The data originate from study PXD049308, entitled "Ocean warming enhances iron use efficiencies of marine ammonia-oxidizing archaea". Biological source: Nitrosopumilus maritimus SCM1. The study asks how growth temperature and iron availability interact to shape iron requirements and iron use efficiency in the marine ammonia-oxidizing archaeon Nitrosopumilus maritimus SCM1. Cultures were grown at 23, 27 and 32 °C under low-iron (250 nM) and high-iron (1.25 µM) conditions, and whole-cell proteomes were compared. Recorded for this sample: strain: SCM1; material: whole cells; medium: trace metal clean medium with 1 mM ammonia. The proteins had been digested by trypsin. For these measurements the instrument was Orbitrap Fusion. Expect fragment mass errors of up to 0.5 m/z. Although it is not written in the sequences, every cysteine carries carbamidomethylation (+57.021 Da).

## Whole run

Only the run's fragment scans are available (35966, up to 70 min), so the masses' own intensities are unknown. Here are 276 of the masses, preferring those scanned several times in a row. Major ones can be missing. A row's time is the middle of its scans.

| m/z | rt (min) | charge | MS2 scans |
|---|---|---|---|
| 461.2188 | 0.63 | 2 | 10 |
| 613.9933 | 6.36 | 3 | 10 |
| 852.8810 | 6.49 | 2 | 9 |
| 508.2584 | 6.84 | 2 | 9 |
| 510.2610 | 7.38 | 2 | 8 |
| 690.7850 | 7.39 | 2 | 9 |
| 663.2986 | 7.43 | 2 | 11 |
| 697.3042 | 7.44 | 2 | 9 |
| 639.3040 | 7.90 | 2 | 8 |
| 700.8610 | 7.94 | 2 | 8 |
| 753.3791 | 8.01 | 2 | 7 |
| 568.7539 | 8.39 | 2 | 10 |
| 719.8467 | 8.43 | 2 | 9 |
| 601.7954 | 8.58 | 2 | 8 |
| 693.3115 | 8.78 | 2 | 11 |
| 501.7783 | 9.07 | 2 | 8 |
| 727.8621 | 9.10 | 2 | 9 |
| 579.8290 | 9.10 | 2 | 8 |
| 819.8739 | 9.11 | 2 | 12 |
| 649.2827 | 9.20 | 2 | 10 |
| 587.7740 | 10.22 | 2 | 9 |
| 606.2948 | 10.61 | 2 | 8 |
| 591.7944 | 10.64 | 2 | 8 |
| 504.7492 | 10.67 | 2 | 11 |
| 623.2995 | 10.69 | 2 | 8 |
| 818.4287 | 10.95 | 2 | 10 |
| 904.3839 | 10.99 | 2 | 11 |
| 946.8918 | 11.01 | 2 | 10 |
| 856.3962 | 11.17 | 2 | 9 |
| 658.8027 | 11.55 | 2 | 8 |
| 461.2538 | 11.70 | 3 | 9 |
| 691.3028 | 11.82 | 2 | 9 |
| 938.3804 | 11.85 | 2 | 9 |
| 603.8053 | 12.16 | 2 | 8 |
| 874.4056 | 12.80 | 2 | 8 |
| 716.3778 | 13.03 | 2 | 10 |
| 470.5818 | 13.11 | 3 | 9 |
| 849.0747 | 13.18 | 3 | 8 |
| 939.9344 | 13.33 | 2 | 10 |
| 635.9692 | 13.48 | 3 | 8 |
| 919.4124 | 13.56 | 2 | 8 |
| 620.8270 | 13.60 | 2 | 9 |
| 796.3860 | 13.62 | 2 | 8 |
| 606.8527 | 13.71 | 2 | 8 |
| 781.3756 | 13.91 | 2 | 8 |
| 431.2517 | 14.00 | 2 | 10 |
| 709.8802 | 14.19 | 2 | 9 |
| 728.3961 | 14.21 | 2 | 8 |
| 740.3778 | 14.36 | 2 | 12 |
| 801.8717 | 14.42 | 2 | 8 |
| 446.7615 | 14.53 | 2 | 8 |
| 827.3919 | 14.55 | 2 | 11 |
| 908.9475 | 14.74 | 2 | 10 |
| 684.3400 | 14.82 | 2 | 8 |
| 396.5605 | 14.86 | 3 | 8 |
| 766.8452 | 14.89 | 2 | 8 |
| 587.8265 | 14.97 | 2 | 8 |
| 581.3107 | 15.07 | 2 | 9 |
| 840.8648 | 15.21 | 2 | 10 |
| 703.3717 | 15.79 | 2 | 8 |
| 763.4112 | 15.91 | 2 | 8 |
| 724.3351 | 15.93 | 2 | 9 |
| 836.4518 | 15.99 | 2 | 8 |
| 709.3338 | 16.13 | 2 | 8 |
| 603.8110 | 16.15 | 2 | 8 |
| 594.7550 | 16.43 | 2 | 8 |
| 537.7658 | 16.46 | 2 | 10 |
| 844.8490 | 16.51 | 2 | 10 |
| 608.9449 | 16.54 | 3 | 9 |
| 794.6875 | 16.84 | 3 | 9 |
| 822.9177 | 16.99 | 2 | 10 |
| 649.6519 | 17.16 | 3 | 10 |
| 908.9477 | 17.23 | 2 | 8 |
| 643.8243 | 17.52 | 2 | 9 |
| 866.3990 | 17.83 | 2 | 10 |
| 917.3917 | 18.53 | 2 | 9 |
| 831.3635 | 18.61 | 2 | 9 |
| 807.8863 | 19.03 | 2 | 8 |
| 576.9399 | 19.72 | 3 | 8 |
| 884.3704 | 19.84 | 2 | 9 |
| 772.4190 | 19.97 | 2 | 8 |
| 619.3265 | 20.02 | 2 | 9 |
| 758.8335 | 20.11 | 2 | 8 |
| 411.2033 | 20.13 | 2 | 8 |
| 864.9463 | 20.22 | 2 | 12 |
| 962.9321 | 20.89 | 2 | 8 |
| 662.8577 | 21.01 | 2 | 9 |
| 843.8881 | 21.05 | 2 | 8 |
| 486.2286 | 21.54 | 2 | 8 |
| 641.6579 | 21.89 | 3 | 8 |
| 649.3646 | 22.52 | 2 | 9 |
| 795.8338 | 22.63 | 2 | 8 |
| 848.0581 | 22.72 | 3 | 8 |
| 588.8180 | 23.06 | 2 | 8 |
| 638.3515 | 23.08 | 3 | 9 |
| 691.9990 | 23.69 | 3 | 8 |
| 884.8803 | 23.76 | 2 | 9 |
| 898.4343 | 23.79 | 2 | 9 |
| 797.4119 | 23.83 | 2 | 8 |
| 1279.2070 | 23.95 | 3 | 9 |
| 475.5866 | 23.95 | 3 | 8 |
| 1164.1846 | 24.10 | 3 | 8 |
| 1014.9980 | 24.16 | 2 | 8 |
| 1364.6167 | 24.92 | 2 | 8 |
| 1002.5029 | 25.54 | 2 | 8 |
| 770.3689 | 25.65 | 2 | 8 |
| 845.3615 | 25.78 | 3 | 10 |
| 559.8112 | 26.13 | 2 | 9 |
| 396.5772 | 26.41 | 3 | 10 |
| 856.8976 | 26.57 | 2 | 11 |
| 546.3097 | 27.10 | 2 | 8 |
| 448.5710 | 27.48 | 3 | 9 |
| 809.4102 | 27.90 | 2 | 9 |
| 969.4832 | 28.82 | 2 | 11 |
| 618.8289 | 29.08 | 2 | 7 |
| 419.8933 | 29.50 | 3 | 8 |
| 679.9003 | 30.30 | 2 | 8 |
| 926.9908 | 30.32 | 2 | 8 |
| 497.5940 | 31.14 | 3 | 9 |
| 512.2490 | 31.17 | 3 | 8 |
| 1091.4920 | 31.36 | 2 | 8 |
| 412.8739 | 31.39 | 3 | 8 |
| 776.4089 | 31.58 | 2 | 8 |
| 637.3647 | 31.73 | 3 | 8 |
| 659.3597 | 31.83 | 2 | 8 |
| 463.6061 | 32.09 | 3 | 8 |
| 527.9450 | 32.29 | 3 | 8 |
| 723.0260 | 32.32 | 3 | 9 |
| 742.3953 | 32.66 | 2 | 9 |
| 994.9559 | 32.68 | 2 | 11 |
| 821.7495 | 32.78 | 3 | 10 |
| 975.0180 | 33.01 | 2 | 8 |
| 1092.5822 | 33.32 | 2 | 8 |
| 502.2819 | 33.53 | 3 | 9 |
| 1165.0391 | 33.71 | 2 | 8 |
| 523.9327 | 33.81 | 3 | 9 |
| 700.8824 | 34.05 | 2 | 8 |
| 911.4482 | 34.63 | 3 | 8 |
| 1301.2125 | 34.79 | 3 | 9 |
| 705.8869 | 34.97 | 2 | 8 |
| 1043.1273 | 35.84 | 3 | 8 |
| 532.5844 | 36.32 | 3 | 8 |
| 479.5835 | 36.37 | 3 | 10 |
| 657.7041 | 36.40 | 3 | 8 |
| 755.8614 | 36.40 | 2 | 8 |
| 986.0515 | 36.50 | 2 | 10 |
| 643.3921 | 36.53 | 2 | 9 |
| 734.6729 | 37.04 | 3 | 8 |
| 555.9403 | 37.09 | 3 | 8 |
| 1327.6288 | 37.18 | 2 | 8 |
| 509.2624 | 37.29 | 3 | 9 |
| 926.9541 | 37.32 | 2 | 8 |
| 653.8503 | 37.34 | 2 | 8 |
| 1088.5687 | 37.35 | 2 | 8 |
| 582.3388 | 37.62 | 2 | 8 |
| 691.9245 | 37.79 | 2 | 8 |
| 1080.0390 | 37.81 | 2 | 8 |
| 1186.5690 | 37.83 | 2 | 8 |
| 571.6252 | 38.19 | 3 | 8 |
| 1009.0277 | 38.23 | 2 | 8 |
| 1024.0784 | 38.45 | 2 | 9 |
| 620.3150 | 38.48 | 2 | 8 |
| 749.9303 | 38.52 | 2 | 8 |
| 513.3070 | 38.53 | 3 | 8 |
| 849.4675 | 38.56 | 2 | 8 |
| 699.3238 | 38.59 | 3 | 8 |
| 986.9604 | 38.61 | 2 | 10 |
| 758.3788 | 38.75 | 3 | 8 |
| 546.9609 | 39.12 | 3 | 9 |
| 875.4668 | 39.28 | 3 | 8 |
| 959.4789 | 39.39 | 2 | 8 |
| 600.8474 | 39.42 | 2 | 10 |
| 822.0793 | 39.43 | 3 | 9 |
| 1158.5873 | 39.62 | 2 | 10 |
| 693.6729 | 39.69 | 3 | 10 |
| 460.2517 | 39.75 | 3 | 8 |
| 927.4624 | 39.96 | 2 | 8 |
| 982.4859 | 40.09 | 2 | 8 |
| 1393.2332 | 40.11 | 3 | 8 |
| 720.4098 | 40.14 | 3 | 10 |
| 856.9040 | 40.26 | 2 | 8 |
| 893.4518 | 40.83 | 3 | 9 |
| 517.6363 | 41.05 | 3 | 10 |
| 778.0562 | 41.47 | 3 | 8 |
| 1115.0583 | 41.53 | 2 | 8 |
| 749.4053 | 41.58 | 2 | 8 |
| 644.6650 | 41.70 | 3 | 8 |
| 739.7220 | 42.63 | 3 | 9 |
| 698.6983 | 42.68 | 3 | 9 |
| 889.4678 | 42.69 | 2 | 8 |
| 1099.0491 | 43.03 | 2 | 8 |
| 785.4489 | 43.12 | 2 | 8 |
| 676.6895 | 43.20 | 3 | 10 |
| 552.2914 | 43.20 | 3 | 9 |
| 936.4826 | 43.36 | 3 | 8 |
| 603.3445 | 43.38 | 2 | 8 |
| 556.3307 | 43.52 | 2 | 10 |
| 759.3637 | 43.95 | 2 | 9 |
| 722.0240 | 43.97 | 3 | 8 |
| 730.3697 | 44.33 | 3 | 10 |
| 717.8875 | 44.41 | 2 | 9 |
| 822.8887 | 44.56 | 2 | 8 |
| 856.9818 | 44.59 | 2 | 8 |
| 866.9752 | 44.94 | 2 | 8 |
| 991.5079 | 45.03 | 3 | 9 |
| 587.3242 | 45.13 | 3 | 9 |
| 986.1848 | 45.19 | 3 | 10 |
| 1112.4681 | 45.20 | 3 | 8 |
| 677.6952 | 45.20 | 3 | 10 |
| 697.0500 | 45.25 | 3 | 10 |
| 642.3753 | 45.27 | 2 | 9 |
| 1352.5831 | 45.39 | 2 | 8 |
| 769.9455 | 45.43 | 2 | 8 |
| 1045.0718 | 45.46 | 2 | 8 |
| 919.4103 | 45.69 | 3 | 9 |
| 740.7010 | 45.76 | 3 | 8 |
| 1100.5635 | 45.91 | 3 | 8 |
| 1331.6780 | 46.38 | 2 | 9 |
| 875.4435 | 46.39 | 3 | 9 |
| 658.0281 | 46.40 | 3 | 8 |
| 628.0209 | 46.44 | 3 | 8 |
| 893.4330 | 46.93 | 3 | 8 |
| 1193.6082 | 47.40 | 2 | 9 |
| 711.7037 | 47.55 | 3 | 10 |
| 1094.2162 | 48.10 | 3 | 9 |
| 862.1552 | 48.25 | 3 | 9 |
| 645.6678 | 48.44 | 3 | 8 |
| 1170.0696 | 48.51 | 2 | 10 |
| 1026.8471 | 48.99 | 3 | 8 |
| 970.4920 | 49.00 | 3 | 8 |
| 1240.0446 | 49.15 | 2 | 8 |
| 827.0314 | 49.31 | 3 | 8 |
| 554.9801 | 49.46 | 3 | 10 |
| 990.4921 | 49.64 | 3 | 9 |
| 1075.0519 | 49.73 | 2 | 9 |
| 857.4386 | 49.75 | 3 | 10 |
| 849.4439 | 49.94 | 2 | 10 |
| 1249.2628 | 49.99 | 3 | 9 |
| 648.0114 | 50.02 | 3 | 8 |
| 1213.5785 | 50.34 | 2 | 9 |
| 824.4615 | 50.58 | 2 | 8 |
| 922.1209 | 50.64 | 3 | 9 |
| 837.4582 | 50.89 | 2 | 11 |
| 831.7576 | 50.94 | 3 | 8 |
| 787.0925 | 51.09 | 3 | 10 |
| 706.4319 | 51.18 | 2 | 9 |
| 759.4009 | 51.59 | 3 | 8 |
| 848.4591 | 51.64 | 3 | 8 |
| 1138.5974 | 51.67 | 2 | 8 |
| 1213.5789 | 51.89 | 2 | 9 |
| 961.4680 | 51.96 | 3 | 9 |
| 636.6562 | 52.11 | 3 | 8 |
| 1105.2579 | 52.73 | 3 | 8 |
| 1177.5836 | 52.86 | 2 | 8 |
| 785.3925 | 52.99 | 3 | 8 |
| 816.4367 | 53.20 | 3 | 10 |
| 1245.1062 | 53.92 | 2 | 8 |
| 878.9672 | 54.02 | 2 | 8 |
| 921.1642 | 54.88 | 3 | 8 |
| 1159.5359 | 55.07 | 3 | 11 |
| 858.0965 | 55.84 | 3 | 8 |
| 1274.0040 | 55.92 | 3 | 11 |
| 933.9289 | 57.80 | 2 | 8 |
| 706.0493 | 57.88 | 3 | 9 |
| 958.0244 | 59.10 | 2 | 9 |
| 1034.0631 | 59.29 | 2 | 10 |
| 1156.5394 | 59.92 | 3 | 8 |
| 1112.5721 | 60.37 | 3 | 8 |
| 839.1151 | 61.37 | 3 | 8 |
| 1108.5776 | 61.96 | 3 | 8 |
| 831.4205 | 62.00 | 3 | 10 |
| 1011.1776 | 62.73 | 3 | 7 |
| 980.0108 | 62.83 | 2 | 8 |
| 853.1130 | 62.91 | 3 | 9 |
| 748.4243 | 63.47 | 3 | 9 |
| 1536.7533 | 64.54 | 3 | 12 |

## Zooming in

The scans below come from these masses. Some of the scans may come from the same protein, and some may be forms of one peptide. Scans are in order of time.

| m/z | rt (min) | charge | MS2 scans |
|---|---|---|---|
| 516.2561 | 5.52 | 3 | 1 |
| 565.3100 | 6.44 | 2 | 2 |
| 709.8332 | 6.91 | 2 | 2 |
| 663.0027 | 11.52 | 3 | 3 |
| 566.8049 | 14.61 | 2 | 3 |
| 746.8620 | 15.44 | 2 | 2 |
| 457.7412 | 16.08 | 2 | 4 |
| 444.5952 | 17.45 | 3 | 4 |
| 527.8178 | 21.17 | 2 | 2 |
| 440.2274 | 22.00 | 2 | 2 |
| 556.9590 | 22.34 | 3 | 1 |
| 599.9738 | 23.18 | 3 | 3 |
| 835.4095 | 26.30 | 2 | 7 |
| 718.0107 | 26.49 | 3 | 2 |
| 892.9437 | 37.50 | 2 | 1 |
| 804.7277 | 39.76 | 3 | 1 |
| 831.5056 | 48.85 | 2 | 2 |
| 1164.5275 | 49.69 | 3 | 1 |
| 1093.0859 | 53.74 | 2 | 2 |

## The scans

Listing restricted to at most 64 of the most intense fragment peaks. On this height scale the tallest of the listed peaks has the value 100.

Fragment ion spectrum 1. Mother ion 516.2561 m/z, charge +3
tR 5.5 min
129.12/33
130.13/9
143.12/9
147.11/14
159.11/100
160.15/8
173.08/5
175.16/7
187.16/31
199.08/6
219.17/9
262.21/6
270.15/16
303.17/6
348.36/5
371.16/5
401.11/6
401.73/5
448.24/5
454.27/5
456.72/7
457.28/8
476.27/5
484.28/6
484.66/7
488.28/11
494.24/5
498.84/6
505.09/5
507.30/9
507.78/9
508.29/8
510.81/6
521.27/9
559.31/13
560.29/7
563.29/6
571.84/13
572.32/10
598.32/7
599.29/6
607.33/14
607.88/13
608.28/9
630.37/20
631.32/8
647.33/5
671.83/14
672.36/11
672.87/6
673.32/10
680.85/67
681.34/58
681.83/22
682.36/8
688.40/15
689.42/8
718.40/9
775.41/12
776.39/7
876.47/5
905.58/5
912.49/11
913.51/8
Best hit: SVFATEHSPDNSKK [near certain]
Peak annotations: 159.11 a(2)+, 680.85 y(12)++, 129.12 y(1)-H2O+, 187.16 b(2)+, 688.40 y(6)+, 607.33 y(11)++ or a(6)+, 671.83 y(12)-H2O++, 147.11 y(1)+, 571.84 y(10)++, 775.41 y(7)+, 488.28 b(5)-H2O+, 912.49 y(8)+, 521.27 y(9)++, 689.42 y(6)+ isotope, 913.51 y(8)+ isotope, 456.72 y(8)++, 776.39 y(7)+ isotope, 476.27 y(4)+

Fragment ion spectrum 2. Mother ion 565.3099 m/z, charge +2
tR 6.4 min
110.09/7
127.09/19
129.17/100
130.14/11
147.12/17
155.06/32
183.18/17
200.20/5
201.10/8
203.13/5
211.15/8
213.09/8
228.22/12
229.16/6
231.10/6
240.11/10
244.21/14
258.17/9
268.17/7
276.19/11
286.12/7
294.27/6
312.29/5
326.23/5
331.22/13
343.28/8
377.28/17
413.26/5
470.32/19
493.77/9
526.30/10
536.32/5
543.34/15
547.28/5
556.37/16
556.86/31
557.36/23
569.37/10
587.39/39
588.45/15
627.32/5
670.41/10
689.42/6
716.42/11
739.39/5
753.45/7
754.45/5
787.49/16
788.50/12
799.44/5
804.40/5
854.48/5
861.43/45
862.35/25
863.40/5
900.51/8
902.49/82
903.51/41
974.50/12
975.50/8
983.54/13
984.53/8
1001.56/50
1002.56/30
Best hit: KVDAEPLTEK [near certain]
Peak annotations: 129.17 y(1)-H2O+, 902.49 y(8)+, 1001.56 y(9)+, 903.51 y(8)+ isotope, 587.39 y(5)+, 1002.56 y(9)+ isotope, 147.12 y(1)+, 377.28 y(3)+, 787.49 y(7)+, 556.37 precursor-H2O++, 543.34 b(5)+, 588.45 y(5)+ isotope, 983.54 b(9)+, 228.22 b(2)+, 276.19 y(2)+, 716.42 y(6)+, 569.37 y(5)-H2O+, 526.30 b(5)-NH3+, 258.17 y(2)-H2O+, 343.28 b(3)+, 211.15 b(2)-NH3+, 753.45 b(7)+, 294.27 y(5)++, 326.23 b(3)-NH3+, 200.20 a(2)+, 854.48 b(8)+

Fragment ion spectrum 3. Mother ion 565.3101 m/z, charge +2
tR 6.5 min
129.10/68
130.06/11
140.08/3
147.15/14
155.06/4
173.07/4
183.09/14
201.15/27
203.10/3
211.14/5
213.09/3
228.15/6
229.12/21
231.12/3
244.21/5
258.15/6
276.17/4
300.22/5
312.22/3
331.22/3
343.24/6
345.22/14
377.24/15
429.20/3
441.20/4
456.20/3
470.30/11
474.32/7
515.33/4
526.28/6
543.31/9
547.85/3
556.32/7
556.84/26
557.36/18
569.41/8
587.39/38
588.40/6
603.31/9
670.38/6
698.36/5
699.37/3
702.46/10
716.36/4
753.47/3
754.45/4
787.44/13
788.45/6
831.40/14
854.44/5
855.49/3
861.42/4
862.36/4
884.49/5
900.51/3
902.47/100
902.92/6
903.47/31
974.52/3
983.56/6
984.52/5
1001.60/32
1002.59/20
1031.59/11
Same precursor as scan 2 and at about the same time. Shared peaks include that scan's y(1)+, y(2)+, y(3)+, y(5)+, y(6)+, y(7)+, y(8)+ and y(9)+.
Best hit: KVDAEPLTEK [near certain]
Peak annotations: 902.47 y(8)+, 129.10 y(1)-H2O+, 587.39 y(5)+, 1001.60 y(9)+, 1002.59 y(9)+ isotope, 377.24 y(3)+, 147.15 y(1)+, 787.44 y(7)+, 543.31 b(5)+, 569.41 y(5)-H2O+, 556.32 precursor-H2O++, 258.15 y(2)-H2O+, 526.28 b(5)-NH3+, 228.15 b(2)+, 588.40 y(5)+ isotope, 343.24 b(3)+, 788.45 y(7)+ isotope, 211.14 b(2)-NH3+, 884.49 y(8)-H2O+, 854.44 b(8)+, 698.36 y(6)-H2O+, 716.36 y(6)+, 515.33 a(5)+, 276.17 y(2)+, 855.49 b(8)+ isotope, 753.47 b(7)+

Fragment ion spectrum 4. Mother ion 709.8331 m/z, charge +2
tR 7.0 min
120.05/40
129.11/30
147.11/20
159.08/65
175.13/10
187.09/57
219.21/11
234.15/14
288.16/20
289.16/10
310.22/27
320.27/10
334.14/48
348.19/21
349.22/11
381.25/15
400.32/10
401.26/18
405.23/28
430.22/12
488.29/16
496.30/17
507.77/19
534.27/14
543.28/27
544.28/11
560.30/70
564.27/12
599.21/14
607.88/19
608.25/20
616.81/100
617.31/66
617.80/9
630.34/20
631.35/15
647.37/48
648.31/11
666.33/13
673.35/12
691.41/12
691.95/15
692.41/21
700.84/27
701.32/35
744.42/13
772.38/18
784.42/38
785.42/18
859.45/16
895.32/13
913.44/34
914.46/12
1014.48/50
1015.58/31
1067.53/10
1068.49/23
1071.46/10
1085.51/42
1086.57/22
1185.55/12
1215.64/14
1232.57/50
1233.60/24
Against scan 1, the neutral mass is about 128.09 Da lighter. Recurring here: that scan's b(2)+ and y(1)+. Shifted by that mass, divided by the ion's charge: scan 1's y(4)+ to 348.19 (y(3)+ here), y(6)+ to 560.30 (y(5)+ here), y(7)+ to 647.37 (y(6)+ here), y(8)+ to 784.42 (y(7)+ here), y(10)++ to 507.77 (y(9)++ here).
Best hit: SVFATEHSPDNSK [near certain]
Peak annotations: 616.81 y(11)++, 560.30 y(5)+, 159.08 a(2)+, 187.09 b(2)+, 1232.57 y(11)+, 1014.48 y(9)+, 647.37 y(6)+, 334.14 b(3)+, 1085.51 y(10)+, 120.05 F immonium, 784.42 y(7)+, 701.32 precursor-H2O++, 913.44 y(8)+, 1015.58 y(9)+ isotope, 129.11 y(1)-H2O+, 405.23 b(4)+, 543.28 y(5)-NH3+ or y(10)++, 1233.60 y(11)+ isotope, 1068.49 y(10)-NH3+, 1086.57 y(10)+ isotope, 348.19 y(3)+, 147.11 y(1)+, 630.34 y(6)-NH3+, 507.77 y(9)++, 772.38 b(7)+, 785.42 y(7)+ isotope, 859.45 b(8)+, 488.29 b(5)-H2O+, 234.15 y(2)+, 744.42 a(7)+, 666.33 y(12)++, 914.46 y(8)+ isotope, 1185.55 b(11)+, 430.22 b(8)++, 648.31 y(6)+ isotope, 1071.46 b(10)+, 1067.53 y(10)-H2O+

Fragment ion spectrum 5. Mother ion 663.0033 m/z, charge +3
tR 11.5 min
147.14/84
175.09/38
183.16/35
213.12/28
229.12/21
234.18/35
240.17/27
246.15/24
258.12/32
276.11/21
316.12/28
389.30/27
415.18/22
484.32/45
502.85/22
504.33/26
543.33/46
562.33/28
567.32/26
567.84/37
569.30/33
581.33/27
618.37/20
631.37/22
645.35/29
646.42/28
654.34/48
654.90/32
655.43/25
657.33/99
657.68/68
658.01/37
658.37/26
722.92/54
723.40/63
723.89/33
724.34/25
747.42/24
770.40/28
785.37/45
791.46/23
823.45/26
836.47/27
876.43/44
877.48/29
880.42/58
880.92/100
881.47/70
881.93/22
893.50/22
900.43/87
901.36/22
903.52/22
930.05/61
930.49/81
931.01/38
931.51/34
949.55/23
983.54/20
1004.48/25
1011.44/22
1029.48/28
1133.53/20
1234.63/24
Compared with scan 3, the neutral mass is about 857.38 Da heavier. Recurring here: scan 3's b(5)+, y(1)+ and y(2)+. Moved by the same mass: that scan's y(3)+ to 1234.63 (y(10)+ here).
Best hit: KVDAEPLTEKEQDDLEK [near certain]
Peak annotations: 657.33 precursor-H2O+++, 147.14 y(1)+, 930.05 y(16)++, 880.42 y(15)++, 722.92 y(12)++, 543.33 b(5)+, 876.43 y(7)+, 877.48 y(7)+ isotope, 836.47 b(8)-H2O+, 389.30 y(3)+, 567.32 y(9)++, 504.33 y(4)+, 1004.48 y(8)+, 747.42 y(6)+, 1234.63 y(10)+, 502.85 y(8)++, 276.11 y(2)+, 1133.53 y(9)+, 983.54 b(9)+

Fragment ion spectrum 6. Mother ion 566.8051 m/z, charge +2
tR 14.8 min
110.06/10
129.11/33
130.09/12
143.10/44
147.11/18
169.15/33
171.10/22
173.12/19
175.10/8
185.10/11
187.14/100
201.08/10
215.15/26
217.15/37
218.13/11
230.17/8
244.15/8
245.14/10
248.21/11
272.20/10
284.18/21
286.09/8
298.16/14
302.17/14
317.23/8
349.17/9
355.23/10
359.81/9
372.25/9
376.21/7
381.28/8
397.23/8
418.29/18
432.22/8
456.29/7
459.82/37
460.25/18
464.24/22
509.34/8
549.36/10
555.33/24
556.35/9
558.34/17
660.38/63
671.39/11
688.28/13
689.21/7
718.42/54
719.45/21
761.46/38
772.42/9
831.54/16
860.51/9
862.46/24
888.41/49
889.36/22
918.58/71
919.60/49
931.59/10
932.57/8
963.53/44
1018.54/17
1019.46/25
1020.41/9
Best hit: DVSIYHGITK [near certain]
Peak annotations: 187.14 a(2)+, 918.58 y(8)+, 718.42 y(6)+, 919.60 y(8)+ isotope, 459.82 y(8)++, 129.11 y(1)-H2O+, 215.15 b(2)+, 555.33 y(5)+, 719.45 y(6)+ isotope, 284.18 b(3)-H2O+, 147.11 y(1)+, 418.29 y(4)+, 831.54 y(7)+, 302.17 b(3)+, 248.21 y(2)+, 110.06 H immonium, 359.81 y(6)++, 556.35 y(5)+ isotope, 772.42 b(7)+, 230.17 y(2)-H2O+, 397.23 b(4)-H2O+, 509.34 y(9)++

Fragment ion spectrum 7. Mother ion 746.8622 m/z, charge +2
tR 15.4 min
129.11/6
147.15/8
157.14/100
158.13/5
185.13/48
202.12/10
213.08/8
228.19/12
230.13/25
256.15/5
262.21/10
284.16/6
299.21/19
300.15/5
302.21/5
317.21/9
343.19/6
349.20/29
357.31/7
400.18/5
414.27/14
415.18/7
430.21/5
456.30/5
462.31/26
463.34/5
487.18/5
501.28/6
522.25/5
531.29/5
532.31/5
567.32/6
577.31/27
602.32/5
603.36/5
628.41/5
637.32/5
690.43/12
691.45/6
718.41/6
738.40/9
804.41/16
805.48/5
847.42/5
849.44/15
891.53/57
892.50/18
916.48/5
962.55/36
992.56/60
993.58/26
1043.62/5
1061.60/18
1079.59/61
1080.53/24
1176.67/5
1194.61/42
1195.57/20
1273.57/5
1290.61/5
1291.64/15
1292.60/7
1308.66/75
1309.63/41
Best hit: AINDSTSNLDLSDK [near certain]
Peak annotations: 157.14 a(2)+, 1308.66 y(12)+, 1079.59 y(10)+, 992.56 y(9)+, 891.53 y(8)+, 185.13 b(2)+, 1194.61 y(11)+, 1309.63 y(12)+ isotope, 349.20 y(3)+, 577.31 y(5)+, 462.31 y(4)+, 993.58 y(9)+ isotope, 1080.53 y(10)+ isotope, 1195.57 y(11)+ isotope, 299.21 b(3)+, 892.50 y(8)+ isotope, 1061.60 y(10)-H2O+, 804.41 y(7)+, 1291.64 y(12)-NH3+, 414.27 b(4)+, 690.43 y(6)+, 262.21 y(2)+, 147.15 y(1)+, 1292.60 y(12)-NH3+ isotope, 129.11 y(1)-H2O+, 691.45 y(6)+ isotope, 501.28 b(5)+, 602.32 b(6)+, 805.48 y(7)+ isotope, 463.34 y(4)+ isotope, 531.29 y(10)-H2O++, 1176.67 y(11)-H2O+, 916.48 b(9)+, 1290.61 y(12)-H2O+

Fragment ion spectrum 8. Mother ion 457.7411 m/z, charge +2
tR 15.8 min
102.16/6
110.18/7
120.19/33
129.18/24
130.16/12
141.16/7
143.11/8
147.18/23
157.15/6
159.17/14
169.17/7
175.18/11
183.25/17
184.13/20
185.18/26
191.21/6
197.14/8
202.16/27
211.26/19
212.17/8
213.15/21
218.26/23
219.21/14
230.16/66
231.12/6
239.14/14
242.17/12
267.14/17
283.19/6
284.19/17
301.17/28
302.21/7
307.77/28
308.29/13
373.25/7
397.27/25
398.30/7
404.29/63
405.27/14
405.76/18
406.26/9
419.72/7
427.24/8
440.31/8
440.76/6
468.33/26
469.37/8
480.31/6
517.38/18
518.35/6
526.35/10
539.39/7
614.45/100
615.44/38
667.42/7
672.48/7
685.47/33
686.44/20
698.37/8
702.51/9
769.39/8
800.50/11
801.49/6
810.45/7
Best hit: NDAPIWAK [near certain]
Peak annotations: 614.45 y(5)+, 230.16 b(2)+, 404.29 y(3)+, 615.44 y(5)+ isotope, 685.47 y(6)+, 301.17 b(3)+, 307.77 y(5)++, 202.16 a(2)+, 129.18 y(1)-H2O+, 147.18 y(1)+, 218.26 y(2)+, 213.15 b(2)-NH3+, 517.38 y(4)+, 284.19 b(3)-NH3+, 405.27 y(3)+ isotope, 159.17 W immonium, 800.50 y(7)+, 667.42 y(6)-H2O+, 801.49 y(7)+ isotope, 518.35 y(4)+ isotope, 283.19 b(3)-H2O+

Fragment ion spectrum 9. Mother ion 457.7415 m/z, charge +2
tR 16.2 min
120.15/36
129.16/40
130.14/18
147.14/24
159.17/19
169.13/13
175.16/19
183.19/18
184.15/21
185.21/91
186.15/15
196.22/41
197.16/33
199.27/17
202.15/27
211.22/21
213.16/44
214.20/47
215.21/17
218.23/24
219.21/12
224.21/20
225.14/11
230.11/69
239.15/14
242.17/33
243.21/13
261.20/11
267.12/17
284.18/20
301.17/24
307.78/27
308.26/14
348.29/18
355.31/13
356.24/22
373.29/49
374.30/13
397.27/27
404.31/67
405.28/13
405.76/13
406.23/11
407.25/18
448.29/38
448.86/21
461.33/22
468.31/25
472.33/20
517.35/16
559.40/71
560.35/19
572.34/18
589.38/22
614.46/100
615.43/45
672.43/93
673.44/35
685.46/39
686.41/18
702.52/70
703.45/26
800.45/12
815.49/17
The same precursor as scan 8 and at about the same time. Shared peaks include that scan's y(1)+, y(2)+, y(3)+, y(4)+, y(5)+, y(5)++, y(6)+ and y(7)+.
Best hit: NDAPIWAK [near certain]
Peak annotations: 614.46 y(5)+, 230.11 b(2)+, 404.31 y(3)+, 615.43 y(5)+ isotope, 213.16 b(2)-NH3+, 129.16 y(1)-H2O+, 685.46 y(6)+, 202.15 a(2)+, 307.78 y(5)++, 147.14 y(1)+, 218.23 y(2)+, 301.17 b(3)+, 448.86 precursor-H2O++, 284.18 b(3)-NH3+, 159.17 W immonium, 686.41 y(6)+ isotope, 517.35 y(4)+, 405.28 y(3)+ isotope, 800.45 y(7)+

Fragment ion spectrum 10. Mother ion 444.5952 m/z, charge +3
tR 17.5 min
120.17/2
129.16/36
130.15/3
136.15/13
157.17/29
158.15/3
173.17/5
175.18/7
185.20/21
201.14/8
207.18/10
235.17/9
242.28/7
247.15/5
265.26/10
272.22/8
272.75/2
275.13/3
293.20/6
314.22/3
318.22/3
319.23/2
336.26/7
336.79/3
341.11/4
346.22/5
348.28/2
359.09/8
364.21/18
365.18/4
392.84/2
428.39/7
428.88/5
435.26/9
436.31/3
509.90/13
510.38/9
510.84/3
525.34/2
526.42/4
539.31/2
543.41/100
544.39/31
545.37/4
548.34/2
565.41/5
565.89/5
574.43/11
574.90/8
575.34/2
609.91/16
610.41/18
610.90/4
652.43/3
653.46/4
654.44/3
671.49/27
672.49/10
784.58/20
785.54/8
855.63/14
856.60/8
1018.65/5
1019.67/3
Best hit: LAEYALKPSIAR [near certain]
Peak annotations: 543.41 y(5)+, 544.39 y(5)+ isotope, 157.17 a(2)+ or y(1)-H2O+, 671.49 y(6)+, 185.20 b(2)+, 784.58 y(7)+, 609.91 y(11)++, 855.63 y(8)+, 509.90 y(9)++, 136.15 Y immonium, 574.43 y(10)++, 672.49 y(6)+ isotope, 785.54 y(7)+ isotope, 856.60 y(8)+ isotope, 272.22 y(5)++, 336.26 y(6)++, 175.18 y(1)+, 565.41 y(10)-H2O++, 1018.65 y(9)+, 653.46 y(6)-H2O+, 526.42 y(5)-NH3+, 314.22 b(3)+, 1019.67 y(9)+ isotope, 548.34 b(5)+, 525.34 y(5)-H2O+, 392.84 y(7)++

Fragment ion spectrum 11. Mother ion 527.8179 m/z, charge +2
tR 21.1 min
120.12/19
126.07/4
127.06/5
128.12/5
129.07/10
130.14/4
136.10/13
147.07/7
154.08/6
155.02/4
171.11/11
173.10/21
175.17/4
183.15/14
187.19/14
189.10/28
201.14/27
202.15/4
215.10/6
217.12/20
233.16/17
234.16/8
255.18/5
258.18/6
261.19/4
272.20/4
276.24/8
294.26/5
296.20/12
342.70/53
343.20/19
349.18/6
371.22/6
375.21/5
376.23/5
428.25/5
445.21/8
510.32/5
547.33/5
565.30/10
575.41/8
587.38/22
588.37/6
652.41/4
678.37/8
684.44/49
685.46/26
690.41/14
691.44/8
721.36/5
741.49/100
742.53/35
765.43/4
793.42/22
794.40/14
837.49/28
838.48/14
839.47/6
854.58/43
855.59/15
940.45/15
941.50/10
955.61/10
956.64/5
Best hit: VTIGPPTLTR [near certain]
Peak annotations: 741.49 y(7)+, 342.70 y(6)++, 684.44 y(6)+, 854.58 y(8)+, 742.53 y(7)+ isotope, 837.49 y(8)-NH3+, 201.14 b(2)+, 685.46 y(6)+ isotope, 587.38 y(5)+, 173.10 a(2)+, 855.59 y(8)+ isotope, 183.15 b(2)-H2O+, 838.48 y(8)-NH3+ isotope, 296.20 b(3)-H2O+, 955.61 y(9)+, 565.30 b(6)+, 276.24 y(2)+, 258.18 y(2)-H2O+, 588.37 y(5)+ isotope, 956.64 y(9)+ isotope, 294.26 y(5)++, 547.33 b(6)-H2O+, 175.17 y(1)+

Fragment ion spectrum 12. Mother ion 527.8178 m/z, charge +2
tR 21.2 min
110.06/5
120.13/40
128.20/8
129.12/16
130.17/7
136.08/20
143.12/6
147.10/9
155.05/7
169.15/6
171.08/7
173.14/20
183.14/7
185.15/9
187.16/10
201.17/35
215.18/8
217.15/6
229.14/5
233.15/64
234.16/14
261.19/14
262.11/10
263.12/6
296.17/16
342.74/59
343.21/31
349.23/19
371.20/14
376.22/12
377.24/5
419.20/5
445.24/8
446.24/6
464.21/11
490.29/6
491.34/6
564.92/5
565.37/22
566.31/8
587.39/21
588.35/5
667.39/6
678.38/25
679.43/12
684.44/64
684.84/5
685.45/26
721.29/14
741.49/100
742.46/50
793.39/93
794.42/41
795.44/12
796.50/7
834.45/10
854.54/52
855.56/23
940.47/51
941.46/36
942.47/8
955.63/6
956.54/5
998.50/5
Same precursor as scan 11 and at about the same time. The peaks in common include scan 11's b(2)+, b(6)+, y(5)+, y(6)+, y(6)++, y(7)+, y(8)+ and y(9)+.
Best hit: VTIGPPTLTR [near certain]
Peak annotations: 741.49 y(7)+, 684.44 y(6)+, 342.74 y(6)++, 854.54 y(8)+, 742.46 y(7)+ isotope, 201.17 b(2)+, 855.56 y(8)+ isotope, 565.37 b(6)+, 587.39 y(5)+, 173.14 a(2)+, 296.17 b(3)-H2O+, 371.20 b(4)+ or y(7)++, 566.31 b(6)+ isotope, 183.14 b(2)-H2O+, 955.63 y(9)+, 490.29 y(4)+, 667.39 y(6)-NH3+, 956.54 y(9)+ isotope, 588.35 y(5)+ isotope

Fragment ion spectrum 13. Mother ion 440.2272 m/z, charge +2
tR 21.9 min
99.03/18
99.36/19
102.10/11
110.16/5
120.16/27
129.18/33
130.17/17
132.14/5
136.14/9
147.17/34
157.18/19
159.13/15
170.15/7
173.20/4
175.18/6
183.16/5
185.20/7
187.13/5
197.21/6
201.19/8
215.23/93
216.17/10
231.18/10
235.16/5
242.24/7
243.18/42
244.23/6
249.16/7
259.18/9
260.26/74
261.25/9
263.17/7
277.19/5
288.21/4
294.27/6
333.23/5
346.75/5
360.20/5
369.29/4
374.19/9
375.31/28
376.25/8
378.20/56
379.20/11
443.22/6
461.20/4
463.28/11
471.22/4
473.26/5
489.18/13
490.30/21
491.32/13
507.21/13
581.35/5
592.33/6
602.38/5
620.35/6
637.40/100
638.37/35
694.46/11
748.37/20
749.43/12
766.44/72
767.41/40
Best hit: IEFDDLK [near certain]
Peak annotations: 637.40 y(5)+, 215.23 a(2)+, 260.26 y(2)+, 766.44 y(6)+, 243.18 b(2)+, 767.41 y(6)+ isotope, 638.37 y(5)+ isotope, 147.17 y(1)+, 129.18 y(1)-H2O+, 375.31 y(3)+, 120.16 F immonium, 490.30 y(4)+, 748.37 y(6)-H2O+, 376.25 y(3)+ isotope, 242.24 y(2)-H2O+, 592.33 a(5)+, 473.26 y(4)-NH3+, 602.38 b(5)-H2O+

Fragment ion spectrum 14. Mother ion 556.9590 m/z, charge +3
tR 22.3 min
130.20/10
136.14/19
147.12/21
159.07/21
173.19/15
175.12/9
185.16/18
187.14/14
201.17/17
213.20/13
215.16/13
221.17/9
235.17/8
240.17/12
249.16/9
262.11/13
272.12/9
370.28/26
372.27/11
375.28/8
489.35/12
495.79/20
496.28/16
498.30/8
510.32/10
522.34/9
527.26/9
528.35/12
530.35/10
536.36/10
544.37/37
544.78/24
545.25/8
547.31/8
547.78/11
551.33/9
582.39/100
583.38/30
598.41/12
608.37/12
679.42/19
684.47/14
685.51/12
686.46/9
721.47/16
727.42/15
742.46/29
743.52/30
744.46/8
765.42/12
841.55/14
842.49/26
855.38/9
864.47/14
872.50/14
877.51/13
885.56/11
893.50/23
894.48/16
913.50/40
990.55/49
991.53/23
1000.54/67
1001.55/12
Best hit: KGLAPDPPGANEFIDK [near certain]
Peak annotations: 582.39 b(6)+, 1000.54 b(11)-H2O+, 990.55 y(9)+, 544.37 y(10)++, 583.38 b(6)+ isotope, 742.46 y(14)++, 370.28 b(4)+, 991.53 y(9)+ isotope, 893.50 y(8)+, 147.12 y(1)+, 495.79 y(9)++, 679.42 b(7)+, 894.48 y(8)+ isotope, 262.11 y(2)+, 765.42 y(6)+, 1001.55 b(11)-H2O+ isotope, 522.34 y(4)+, 551.33 precursor-H2O+++, 375.28 y(3)+

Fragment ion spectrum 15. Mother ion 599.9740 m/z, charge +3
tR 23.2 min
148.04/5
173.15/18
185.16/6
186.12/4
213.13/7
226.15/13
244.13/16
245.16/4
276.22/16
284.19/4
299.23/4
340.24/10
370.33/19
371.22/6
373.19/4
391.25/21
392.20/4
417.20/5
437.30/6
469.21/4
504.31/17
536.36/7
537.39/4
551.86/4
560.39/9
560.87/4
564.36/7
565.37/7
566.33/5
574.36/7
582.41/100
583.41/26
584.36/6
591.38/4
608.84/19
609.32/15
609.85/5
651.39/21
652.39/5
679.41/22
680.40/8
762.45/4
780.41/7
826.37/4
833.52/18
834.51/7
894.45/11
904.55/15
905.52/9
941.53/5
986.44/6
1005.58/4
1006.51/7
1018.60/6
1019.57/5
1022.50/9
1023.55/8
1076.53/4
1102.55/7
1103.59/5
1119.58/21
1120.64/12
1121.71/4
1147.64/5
Relative to scan 14, the neutral mass is about 129.05 Da heavier. The peaks in common include scan 14's b(4)+, b(6)+ and b(7)+. Shifted by that mass: scan 14's y(1)+ to 276.22 (y(2)+ here), y(2)+ to 391.25 (y(3)+ here), y(3)+ to 504.31 (y(4)+ here), y(4)+ to 651.39 (y(5)+ here), y(6)+ to 894.45 (y(7)+ here).
Best hit: KGLAPDPPGANEFIDKE [near certain]
Peak annotations: 582.41 b(6)+, 583.41 b(6)+ isotope, 679.41 b(7)+, 391.25 y(3)+, 651.39 y(5)+, 1119.58 y(10)+, 608.84 y(11)++, 370.33 b(4)+, 833.52 b(9)+, 504.31 y(4)+, 276.22 y(2)+, 904.55 b(10)+, 1120.64 y(10)+ isotope, 894.45 y(7)+, 340.24 b(7)++, 1022.50 y(9)+, 560.39 y(10)++, 905.52 b(10)+ isotope, 1023.55 y(9)+ isotope, 680.40 b(7)+ isotope, 564.36 b(6)-H2O+, 834.51 b(9)+ isotope, 1102.55 y(10)-NH3+, 780.41 y(6)+, 574.36 b(12)++, 371.22 b(4)+ isotope, 1018.60 b(11)+, 1103.59 y(10)-NH3+ isotope, 417.20 b(9)++, 652.39 y(5)+ isotope, 148.04 y(1)+, 1147.64 b(12)+, 299.23 b(3)+, 373.19 y(3)-H2O+, 392.20 y(3)+ isotope

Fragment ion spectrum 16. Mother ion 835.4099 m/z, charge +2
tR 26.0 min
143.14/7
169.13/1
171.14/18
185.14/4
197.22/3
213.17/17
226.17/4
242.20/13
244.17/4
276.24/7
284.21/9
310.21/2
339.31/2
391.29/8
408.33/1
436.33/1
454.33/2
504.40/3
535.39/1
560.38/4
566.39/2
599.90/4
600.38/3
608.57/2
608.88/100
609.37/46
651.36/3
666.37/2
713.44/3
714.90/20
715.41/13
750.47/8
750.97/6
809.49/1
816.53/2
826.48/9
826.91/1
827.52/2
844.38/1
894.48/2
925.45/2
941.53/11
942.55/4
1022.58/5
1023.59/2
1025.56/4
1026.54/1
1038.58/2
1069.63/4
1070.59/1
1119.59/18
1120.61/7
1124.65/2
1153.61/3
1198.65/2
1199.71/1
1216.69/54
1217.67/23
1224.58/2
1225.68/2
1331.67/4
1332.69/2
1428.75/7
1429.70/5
Compared with scan 15, the neutral mass is about 128.09 Da lighter. Recurring here: that scan's y(3)+, y(4)+, y(5)+, y(7)+, y(9)+, y(10)+, y(10)++ and y(11)++. Moved by the same mass: scan 15's b(3)+ to 171.14 (b(2)+ here), b(4)+ to 242.20 (b(3)+ here), b(6)+ to 454.33 (b(5)+ here).
Best hit: GLAPDPPGANEFIDKE [near certain]
Peak annotations: 608.88 y(11)++, 1216.69 y(11)+, 1217.67 y(11)+ isotope, 714.90 y(13)++, 1119.59 y(10)+, 171.14 b(2)+, 242.20 b(3)+, 826.48 precursor-H2O++, 750.47 y(14)++, 391.29 y(3)+, 1428.75 y(13)+, 276.24 y(2)+, 1120.61 y(10)+ isotope, 143.14 a(2)+, 1022.58 y(9)+, 1429.70 y(13)+ isotope, 560.38 y(10)++, 1331.67 y(12)+, 599.90 y(11)-H2O++, 504.40 y(4)+, 651.36 y(5)+, 666.37 y(12)++, 1198.65 y(11)-H2O+, 894.48 y(7)+, 1332.69 y(12)+ isotope, 454.33 b(5)+, 339.31 b(4)+, 1023.59 y(9)+ isotope, 436.33 b(5)-H2O+

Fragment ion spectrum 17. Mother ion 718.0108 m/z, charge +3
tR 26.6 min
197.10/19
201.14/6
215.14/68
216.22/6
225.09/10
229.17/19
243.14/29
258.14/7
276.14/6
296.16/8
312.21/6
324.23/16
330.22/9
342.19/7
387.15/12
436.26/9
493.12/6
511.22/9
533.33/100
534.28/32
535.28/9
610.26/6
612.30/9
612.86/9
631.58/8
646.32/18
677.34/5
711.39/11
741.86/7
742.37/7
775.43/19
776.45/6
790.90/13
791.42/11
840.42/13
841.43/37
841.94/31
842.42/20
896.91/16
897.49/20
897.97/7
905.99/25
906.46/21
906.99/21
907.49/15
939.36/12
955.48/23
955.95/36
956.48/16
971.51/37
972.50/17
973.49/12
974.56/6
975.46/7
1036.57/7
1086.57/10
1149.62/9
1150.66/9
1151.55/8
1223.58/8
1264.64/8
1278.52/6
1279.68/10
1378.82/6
Best hit: EIVETVEEHDPVEIPCEK [near certain]
Peak annotations: 533.33 y(4)+, 215.14 a(2)+, 971.51 y(8)+, 841.43 y(14)++, 534.28 y(4)+ isotope, 243.14 b(2)+, 905.99 y(15)++, 955.48 y(16)++, 775.43 y(6)+, 646.32 y(5)+, 972.50 y(8)+ isotope, 324.23 b(3)-H2O+, 896.91 y(15)-H2O++, 790.90 y(13)++, 939.36 b(16)++, 1086.57 y(9)+, 225.09 b(2)-H2O+, 436.26 y(3)+, 612.30 y(10)++, 1223.58 y(10)+, 342.19 b(3)+, 258.14 y(2)-H2O+, 776.45 y(6)+ isotope, 1278.52 b(11)+, 276.14 y(2)+

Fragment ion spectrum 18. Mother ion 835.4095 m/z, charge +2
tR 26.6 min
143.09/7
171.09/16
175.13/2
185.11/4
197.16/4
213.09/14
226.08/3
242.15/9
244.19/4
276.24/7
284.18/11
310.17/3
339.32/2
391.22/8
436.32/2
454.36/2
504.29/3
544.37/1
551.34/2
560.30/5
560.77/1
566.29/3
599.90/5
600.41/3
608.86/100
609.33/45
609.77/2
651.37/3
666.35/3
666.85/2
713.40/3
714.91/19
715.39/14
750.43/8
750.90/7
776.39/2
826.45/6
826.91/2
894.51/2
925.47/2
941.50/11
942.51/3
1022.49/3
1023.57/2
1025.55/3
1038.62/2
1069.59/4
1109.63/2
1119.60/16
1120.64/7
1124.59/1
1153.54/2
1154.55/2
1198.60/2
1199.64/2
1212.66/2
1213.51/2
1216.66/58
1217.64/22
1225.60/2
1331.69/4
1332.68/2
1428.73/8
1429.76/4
The same precursor as scan 16. Shared peaks include scan 16's y(10)++, y(11)+, y(11)++, y(12)+, y(12)++, y(13)+, y(13)++ and y(14)++.
Best hit: GLAPDPPGANEFIDKE [near certain]
Peak annotations: 608.86 y(11)++, 1216.66 y(11)+, 1217.64 y(11)+ isotope, 714.91 y(13)++, 171.09 b(2)+, 1119.60 y(10)+, 242.15 b(3)+, 391.22 y(3)+, 750.43 y(14)++, 1428.73 y(13)+, 143.09 a(2)+, 1120.64 y(10)+ isotope, 276.24 y(2)+, 826.45 precursor-H2O++, 599.90 y(11)-H2O++, 560.30 y(10)++, 1331.69 y(12)+, 1429.76 y(13)+ isotope, 504.29 y(4)+, 1022.49 y(9)+, 666.35 y(12)++, 651.37 y(5)+, 1023.57 y(9)+ isotope, 436.32 b(5)-H2O+, 1332.68 y(12)+ isotope, 454.36 b(5)+, 551.34 b(6)+, 894.51 y(7)+, 1198.60 y(11)-H2O+

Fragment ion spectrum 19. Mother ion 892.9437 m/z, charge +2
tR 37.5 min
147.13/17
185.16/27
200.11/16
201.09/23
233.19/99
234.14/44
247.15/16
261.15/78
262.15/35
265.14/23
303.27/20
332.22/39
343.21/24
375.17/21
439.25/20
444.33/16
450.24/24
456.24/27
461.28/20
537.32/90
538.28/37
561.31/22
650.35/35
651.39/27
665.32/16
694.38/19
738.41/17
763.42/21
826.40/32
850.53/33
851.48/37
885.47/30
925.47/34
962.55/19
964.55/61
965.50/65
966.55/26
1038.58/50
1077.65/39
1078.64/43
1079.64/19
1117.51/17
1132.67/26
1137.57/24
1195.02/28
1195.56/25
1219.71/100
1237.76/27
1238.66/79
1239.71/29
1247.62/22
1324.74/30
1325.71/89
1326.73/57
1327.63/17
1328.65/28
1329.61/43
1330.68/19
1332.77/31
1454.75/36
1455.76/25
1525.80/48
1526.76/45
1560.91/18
Best hit: IFAESCINSLISSESK [near certain]
Peak annotations: 233.19 a(2)+, 537.32 y(5)+, 261.15 b(2)+, 964.55 y(9)+, 1077.65 y(10)+, 332.22 b(3)+, 538.28 y(5)+ isotope, 650.35 y(6)+, 850.53 y(8)+, 1324.74 y(12)+, 1237.76 y(11)+, 450.24 y(4)+, 763.42 y(7)+, 461.28 b(4)+, 147.13 y(1)+, 1117.51 b(10)-H2O+

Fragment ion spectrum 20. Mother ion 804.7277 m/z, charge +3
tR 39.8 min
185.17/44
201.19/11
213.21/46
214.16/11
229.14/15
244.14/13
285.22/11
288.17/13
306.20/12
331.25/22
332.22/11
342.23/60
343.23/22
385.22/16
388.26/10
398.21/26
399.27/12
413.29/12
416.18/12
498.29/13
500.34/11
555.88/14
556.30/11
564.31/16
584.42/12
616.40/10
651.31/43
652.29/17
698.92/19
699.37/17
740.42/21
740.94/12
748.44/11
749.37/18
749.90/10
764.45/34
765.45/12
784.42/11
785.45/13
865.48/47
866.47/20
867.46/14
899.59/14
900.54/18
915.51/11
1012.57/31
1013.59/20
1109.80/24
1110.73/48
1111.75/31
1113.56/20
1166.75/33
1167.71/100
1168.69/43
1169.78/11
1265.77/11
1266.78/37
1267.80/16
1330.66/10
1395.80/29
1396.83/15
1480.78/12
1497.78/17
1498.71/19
Best hit: GASSIVTGEIPASETFTLSEEMR [very likely]
Peak annotations: 1110.73 b(22)-H2O++, 865.48 y(7)+, 651.31 y(5)+, 764.45 y(6)+, 1012.57 y(8)+, 398.21 b(5)-H2O+, 740.42 y(13)-H2O++, 1113.56 y(9)+, 866.47 y(7)+ isotope, 1013.59 y(8)+ isotope, 1498.71 y(13)+ isotope, 749.37 y(13)++, 1497.78 y(13)+, 652.29 y(5)+ isotope, 564.31 y(4)+, 288.17 y(2)-H2O+, 416.18 b(5)+, 765.45 y(6)+ isotope, 306.20 y(2)+, 285.22 b(4)-H2O+, 784.42 b(9)-H2O+, 915.51 b(10)+, 616.40 b(7)+, 388.26 a(5)+

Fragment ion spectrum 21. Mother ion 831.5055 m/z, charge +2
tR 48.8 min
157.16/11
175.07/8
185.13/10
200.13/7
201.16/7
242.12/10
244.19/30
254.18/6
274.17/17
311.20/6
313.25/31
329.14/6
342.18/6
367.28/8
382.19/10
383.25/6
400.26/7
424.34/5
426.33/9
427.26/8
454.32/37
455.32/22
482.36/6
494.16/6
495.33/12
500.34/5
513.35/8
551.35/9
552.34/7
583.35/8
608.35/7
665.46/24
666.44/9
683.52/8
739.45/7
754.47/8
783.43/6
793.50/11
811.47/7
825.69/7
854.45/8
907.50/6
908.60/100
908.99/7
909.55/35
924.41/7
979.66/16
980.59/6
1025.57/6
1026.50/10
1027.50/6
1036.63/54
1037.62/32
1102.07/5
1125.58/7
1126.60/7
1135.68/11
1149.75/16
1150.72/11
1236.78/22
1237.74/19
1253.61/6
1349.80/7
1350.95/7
Best hit: ALQLSLGAPPFIPIPK [near certain]
Peak annotations: 908.60 y(8)+, 1036.63 y(10)+, 454.32 y(4)+, 1037.62 y(10)+ isotope, 313.25 b(3)+, 244.19 y(2)+, 665.46 b(7)-H2O+, 1236.78 y(12)+, 1237.74 y(12)+ isotope, 979.66 y(9)+, 1149.75 y(11)+, 495.33 b(5)-H2O+, 1150.72 y(11)+ isotope, 157.16 a(2)+, 793.50 y(7)-H2O+, 185.13 b(2)+, 426.33 b(4)+, 513.35 b(5)+, 754.47 b(8)+, 683.52 b(7)+, 1349.80 y(13)+, 1350.95 y(13)+ isotope, 811.47 y(7)+, 739.45 y(14)++, 608.35 b(6)-H2O+, 980.59 y(9)+ isotope

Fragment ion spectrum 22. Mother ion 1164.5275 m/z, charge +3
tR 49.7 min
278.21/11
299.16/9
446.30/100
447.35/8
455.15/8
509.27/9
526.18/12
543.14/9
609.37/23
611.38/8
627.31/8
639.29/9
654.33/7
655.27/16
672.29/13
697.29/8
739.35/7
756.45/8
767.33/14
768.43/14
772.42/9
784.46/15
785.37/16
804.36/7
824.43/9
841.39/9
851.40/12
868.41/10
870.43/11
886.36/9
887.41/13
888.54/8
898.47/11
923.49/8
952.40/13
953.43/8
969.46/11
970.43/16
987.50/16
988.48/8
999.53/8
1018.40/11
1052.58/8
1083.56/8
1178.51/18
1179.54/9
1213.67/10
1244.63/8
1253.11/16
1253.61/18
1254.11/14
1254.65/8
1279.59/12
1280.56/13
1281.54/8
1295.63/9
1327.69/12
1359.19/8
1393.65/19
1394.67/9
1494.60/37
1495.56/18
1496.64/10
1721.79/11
Best hit: GNDANAELTTPTGACILANLTNTCMDYYPAMK [near certain]
Peak annotations: 446.30 y(4)+, 1494.60 y(12)+, 609.37 y(5)+, 1393.65 y(11)+, 1178.51 y(9)+, 1495.56 y(12)+ isotope, 970.43 b(10)-NH3+, 987.50 b(10)+, 655.27 b(7)-NH3+, 785.37 b(8)+, 1253.11 y(22)++, 768.43 b(8)-NH3+, 767.33 b(8)-H2O+, 672.29 b(7)+, 887.41 y(7)+, 526.18 b(6)-NH3+, 1279.59 y(10)+, 969.46 b(10)-H2O+, 870.43 y(7)-NH3+, 1721.79 y(14)+, 278.21 y(2)+, 1018.40 y(8)+, 868.41 b(9)-H2O+, 886.36 b(9)+, 1179.54 y(9)+ isotope, 772.42 y(6)+, 1394.67 y(11)+ isotope, 1295.63 b(14)-H2O+, 888.54 y(7)+ isotope, 999.53 b(20)++, 988.48 b(10)+ isotope, 447.35 y(4)+ isotope, 455.15 b(5)-NH3+, 697.29 y(11)++, 804.36 y(13)++, 654.33 b(7)-H2O+

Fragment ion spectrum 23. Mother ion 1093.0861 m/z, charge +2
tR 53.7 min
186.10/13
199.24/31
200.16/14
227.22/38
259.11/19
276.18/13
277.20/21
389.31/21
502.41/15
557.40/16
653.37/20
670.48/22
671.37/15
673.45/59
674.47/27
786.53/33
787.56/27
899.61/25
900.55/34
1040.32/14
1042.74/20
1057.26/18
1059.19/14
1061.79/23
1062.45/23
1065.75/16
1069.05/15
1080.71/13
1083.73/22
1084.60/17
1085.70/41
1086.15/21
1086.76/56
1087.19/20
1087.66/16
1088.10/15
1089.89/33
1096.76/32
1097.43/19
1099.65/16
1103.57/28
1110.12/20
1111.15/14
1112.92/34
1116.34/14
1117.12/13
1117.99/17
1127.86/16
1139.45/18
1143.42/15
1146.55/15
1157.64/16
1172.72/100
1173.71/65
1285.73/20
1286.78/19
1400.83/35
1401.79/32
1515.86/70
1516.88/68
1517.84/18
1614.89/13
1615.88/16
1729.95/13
Best hit: ILETNVDDISGEILGNLIEK [near certain]
Peak annotations: 1172.72 y(11)+, 1515.86 y(14)+, 1516.88 y(14)+ isotope, 1173.71 y(11)+ isotope, 673.45 y(6)+, 1085.70 y(10)+, 227.22 b(2)+, 1400.83 y(13)+, 900.55 b(8)+, 786.53 y(7)+, 1401.79 y(13)+ isotope, 199.24 a(2)+, 674.47 y(6)+ isotope, 899.61 y(8)+, 670.48 b(6)+, 389.31 y(3)+, 653.37 b(6)-NH3+, 1285.73 y(12)+, 1286.78 y(12)+ isotope, 259.11 y(2)-NH3+, 1157.64 b(11)+, 1615.88 y(15)+ isotope, 502.41 y(4)+, 276.18 y(2)+, 1614.89 y(15)+

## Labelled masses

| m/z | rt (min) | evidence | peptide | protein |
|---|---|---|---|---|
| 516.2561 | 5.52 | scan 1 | SVFATEHSPDNSKK | H/ACA RNA-protein complex component Gar1 (A9A201) |
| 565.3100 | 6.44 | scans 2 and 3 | KVDAEPLTEK | rpo6 |
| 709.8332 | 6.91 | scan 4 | SVFATEHSPDNSK | H/ACA RNA-protein complex component Gar1 (A9A201) |
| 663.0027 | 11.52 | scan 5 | KVDAEPLTEKEQDDLEK | rpo6 |
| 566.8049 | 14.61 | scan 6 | DVSIYHGITK | Nickel pincer cofactor biosynthesis protein LarC (A9A451) |
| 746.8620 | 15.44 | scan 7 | AINDSTSNLDLSDK | Nickel pincer cofactor biosynthesis protein LarC (A9A451) |
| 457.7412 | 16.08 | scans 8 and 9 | NDAPIWAK | rpl18e |
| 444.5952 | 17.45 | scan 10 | LAEYALKPSIAR | rpl18e |
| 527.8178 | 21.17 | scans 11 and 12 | VTIGPPTLTR | rpo6 |
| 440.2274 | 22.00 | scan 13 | IEFDDLK | Nickel pincer cofactor biosynthesis protein LarC (A9A451) |
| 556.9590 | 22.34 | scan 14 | KGLAPDPPGANEFIDK | fusA |
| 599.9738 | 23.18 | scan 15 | KGLAPDPPGANEFIDKE | fusA |
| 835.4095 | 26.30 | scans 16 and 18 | GLAPDPPGANEFIDKE | fusA |
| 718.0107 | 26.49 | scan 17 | EIVETVEEHDPVEIPCEK | rpo6 |
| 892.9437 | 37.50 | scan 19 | IFAESCINSLISSESK | Nickel pincer cofactor biosynthesis protein LarC (A9A451) |
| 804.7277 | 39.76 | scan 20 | GASSIVTGEIPASETFTLSEEMR | fusA |
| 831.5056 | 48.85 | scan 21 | ALQLSLGAPPFIPIPK | rpo6 |
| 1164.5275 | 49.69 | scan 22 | GNDANAELTTPTGACILANLTNTCMDYYPAMK | Nickel pincer cofactor biosynthesis protein LarC (A9A451) |
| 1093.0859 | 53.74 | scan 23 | ILETNVDDISGEILGNLIEK | Nickel pincer cofactor biosynthesis protein LarC (A9A451) |

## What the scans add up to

- Scans 1 and 4: 2 peptides of H/ACA RNA-protein complex component Gar1 (Nmar_0518, A9A201). These scans cover residues 62-75 of its 82 residues.
- Scans 2, 3, 5, 11, 12, 17 and 21: 5 peptides of DNA-directed RNA polymerase subunit Rpo6 (rpo6, A9A2B7). These scans cover residues 61-77, 86-103, 106-115 and 126-141 of its 182 residues.
- Scans 6, 7, 13, 19, 22 and 23: 6 peptides of Nickel pincer cofactor biosynthesis protein LarC (Nmar_0339, A9A451). These scans cover residues 84-97, 100-115, 194-225, 262-281, 289-298 and 374-380 of its 406 residues.
- Scans 8, 9 and 10: 2 peptides of Large ribosomal subunit protein eL18 (rpl18e, A9A5C4). These scans cover residues 20-39 of its 115 residues.
- Scans 14, 15, 16, 18 and 20: 4 peptides of Elongation factor 2 (fusA, A9A4F5). These scans cover residues 657-679 and 714-730 of its 730 residues.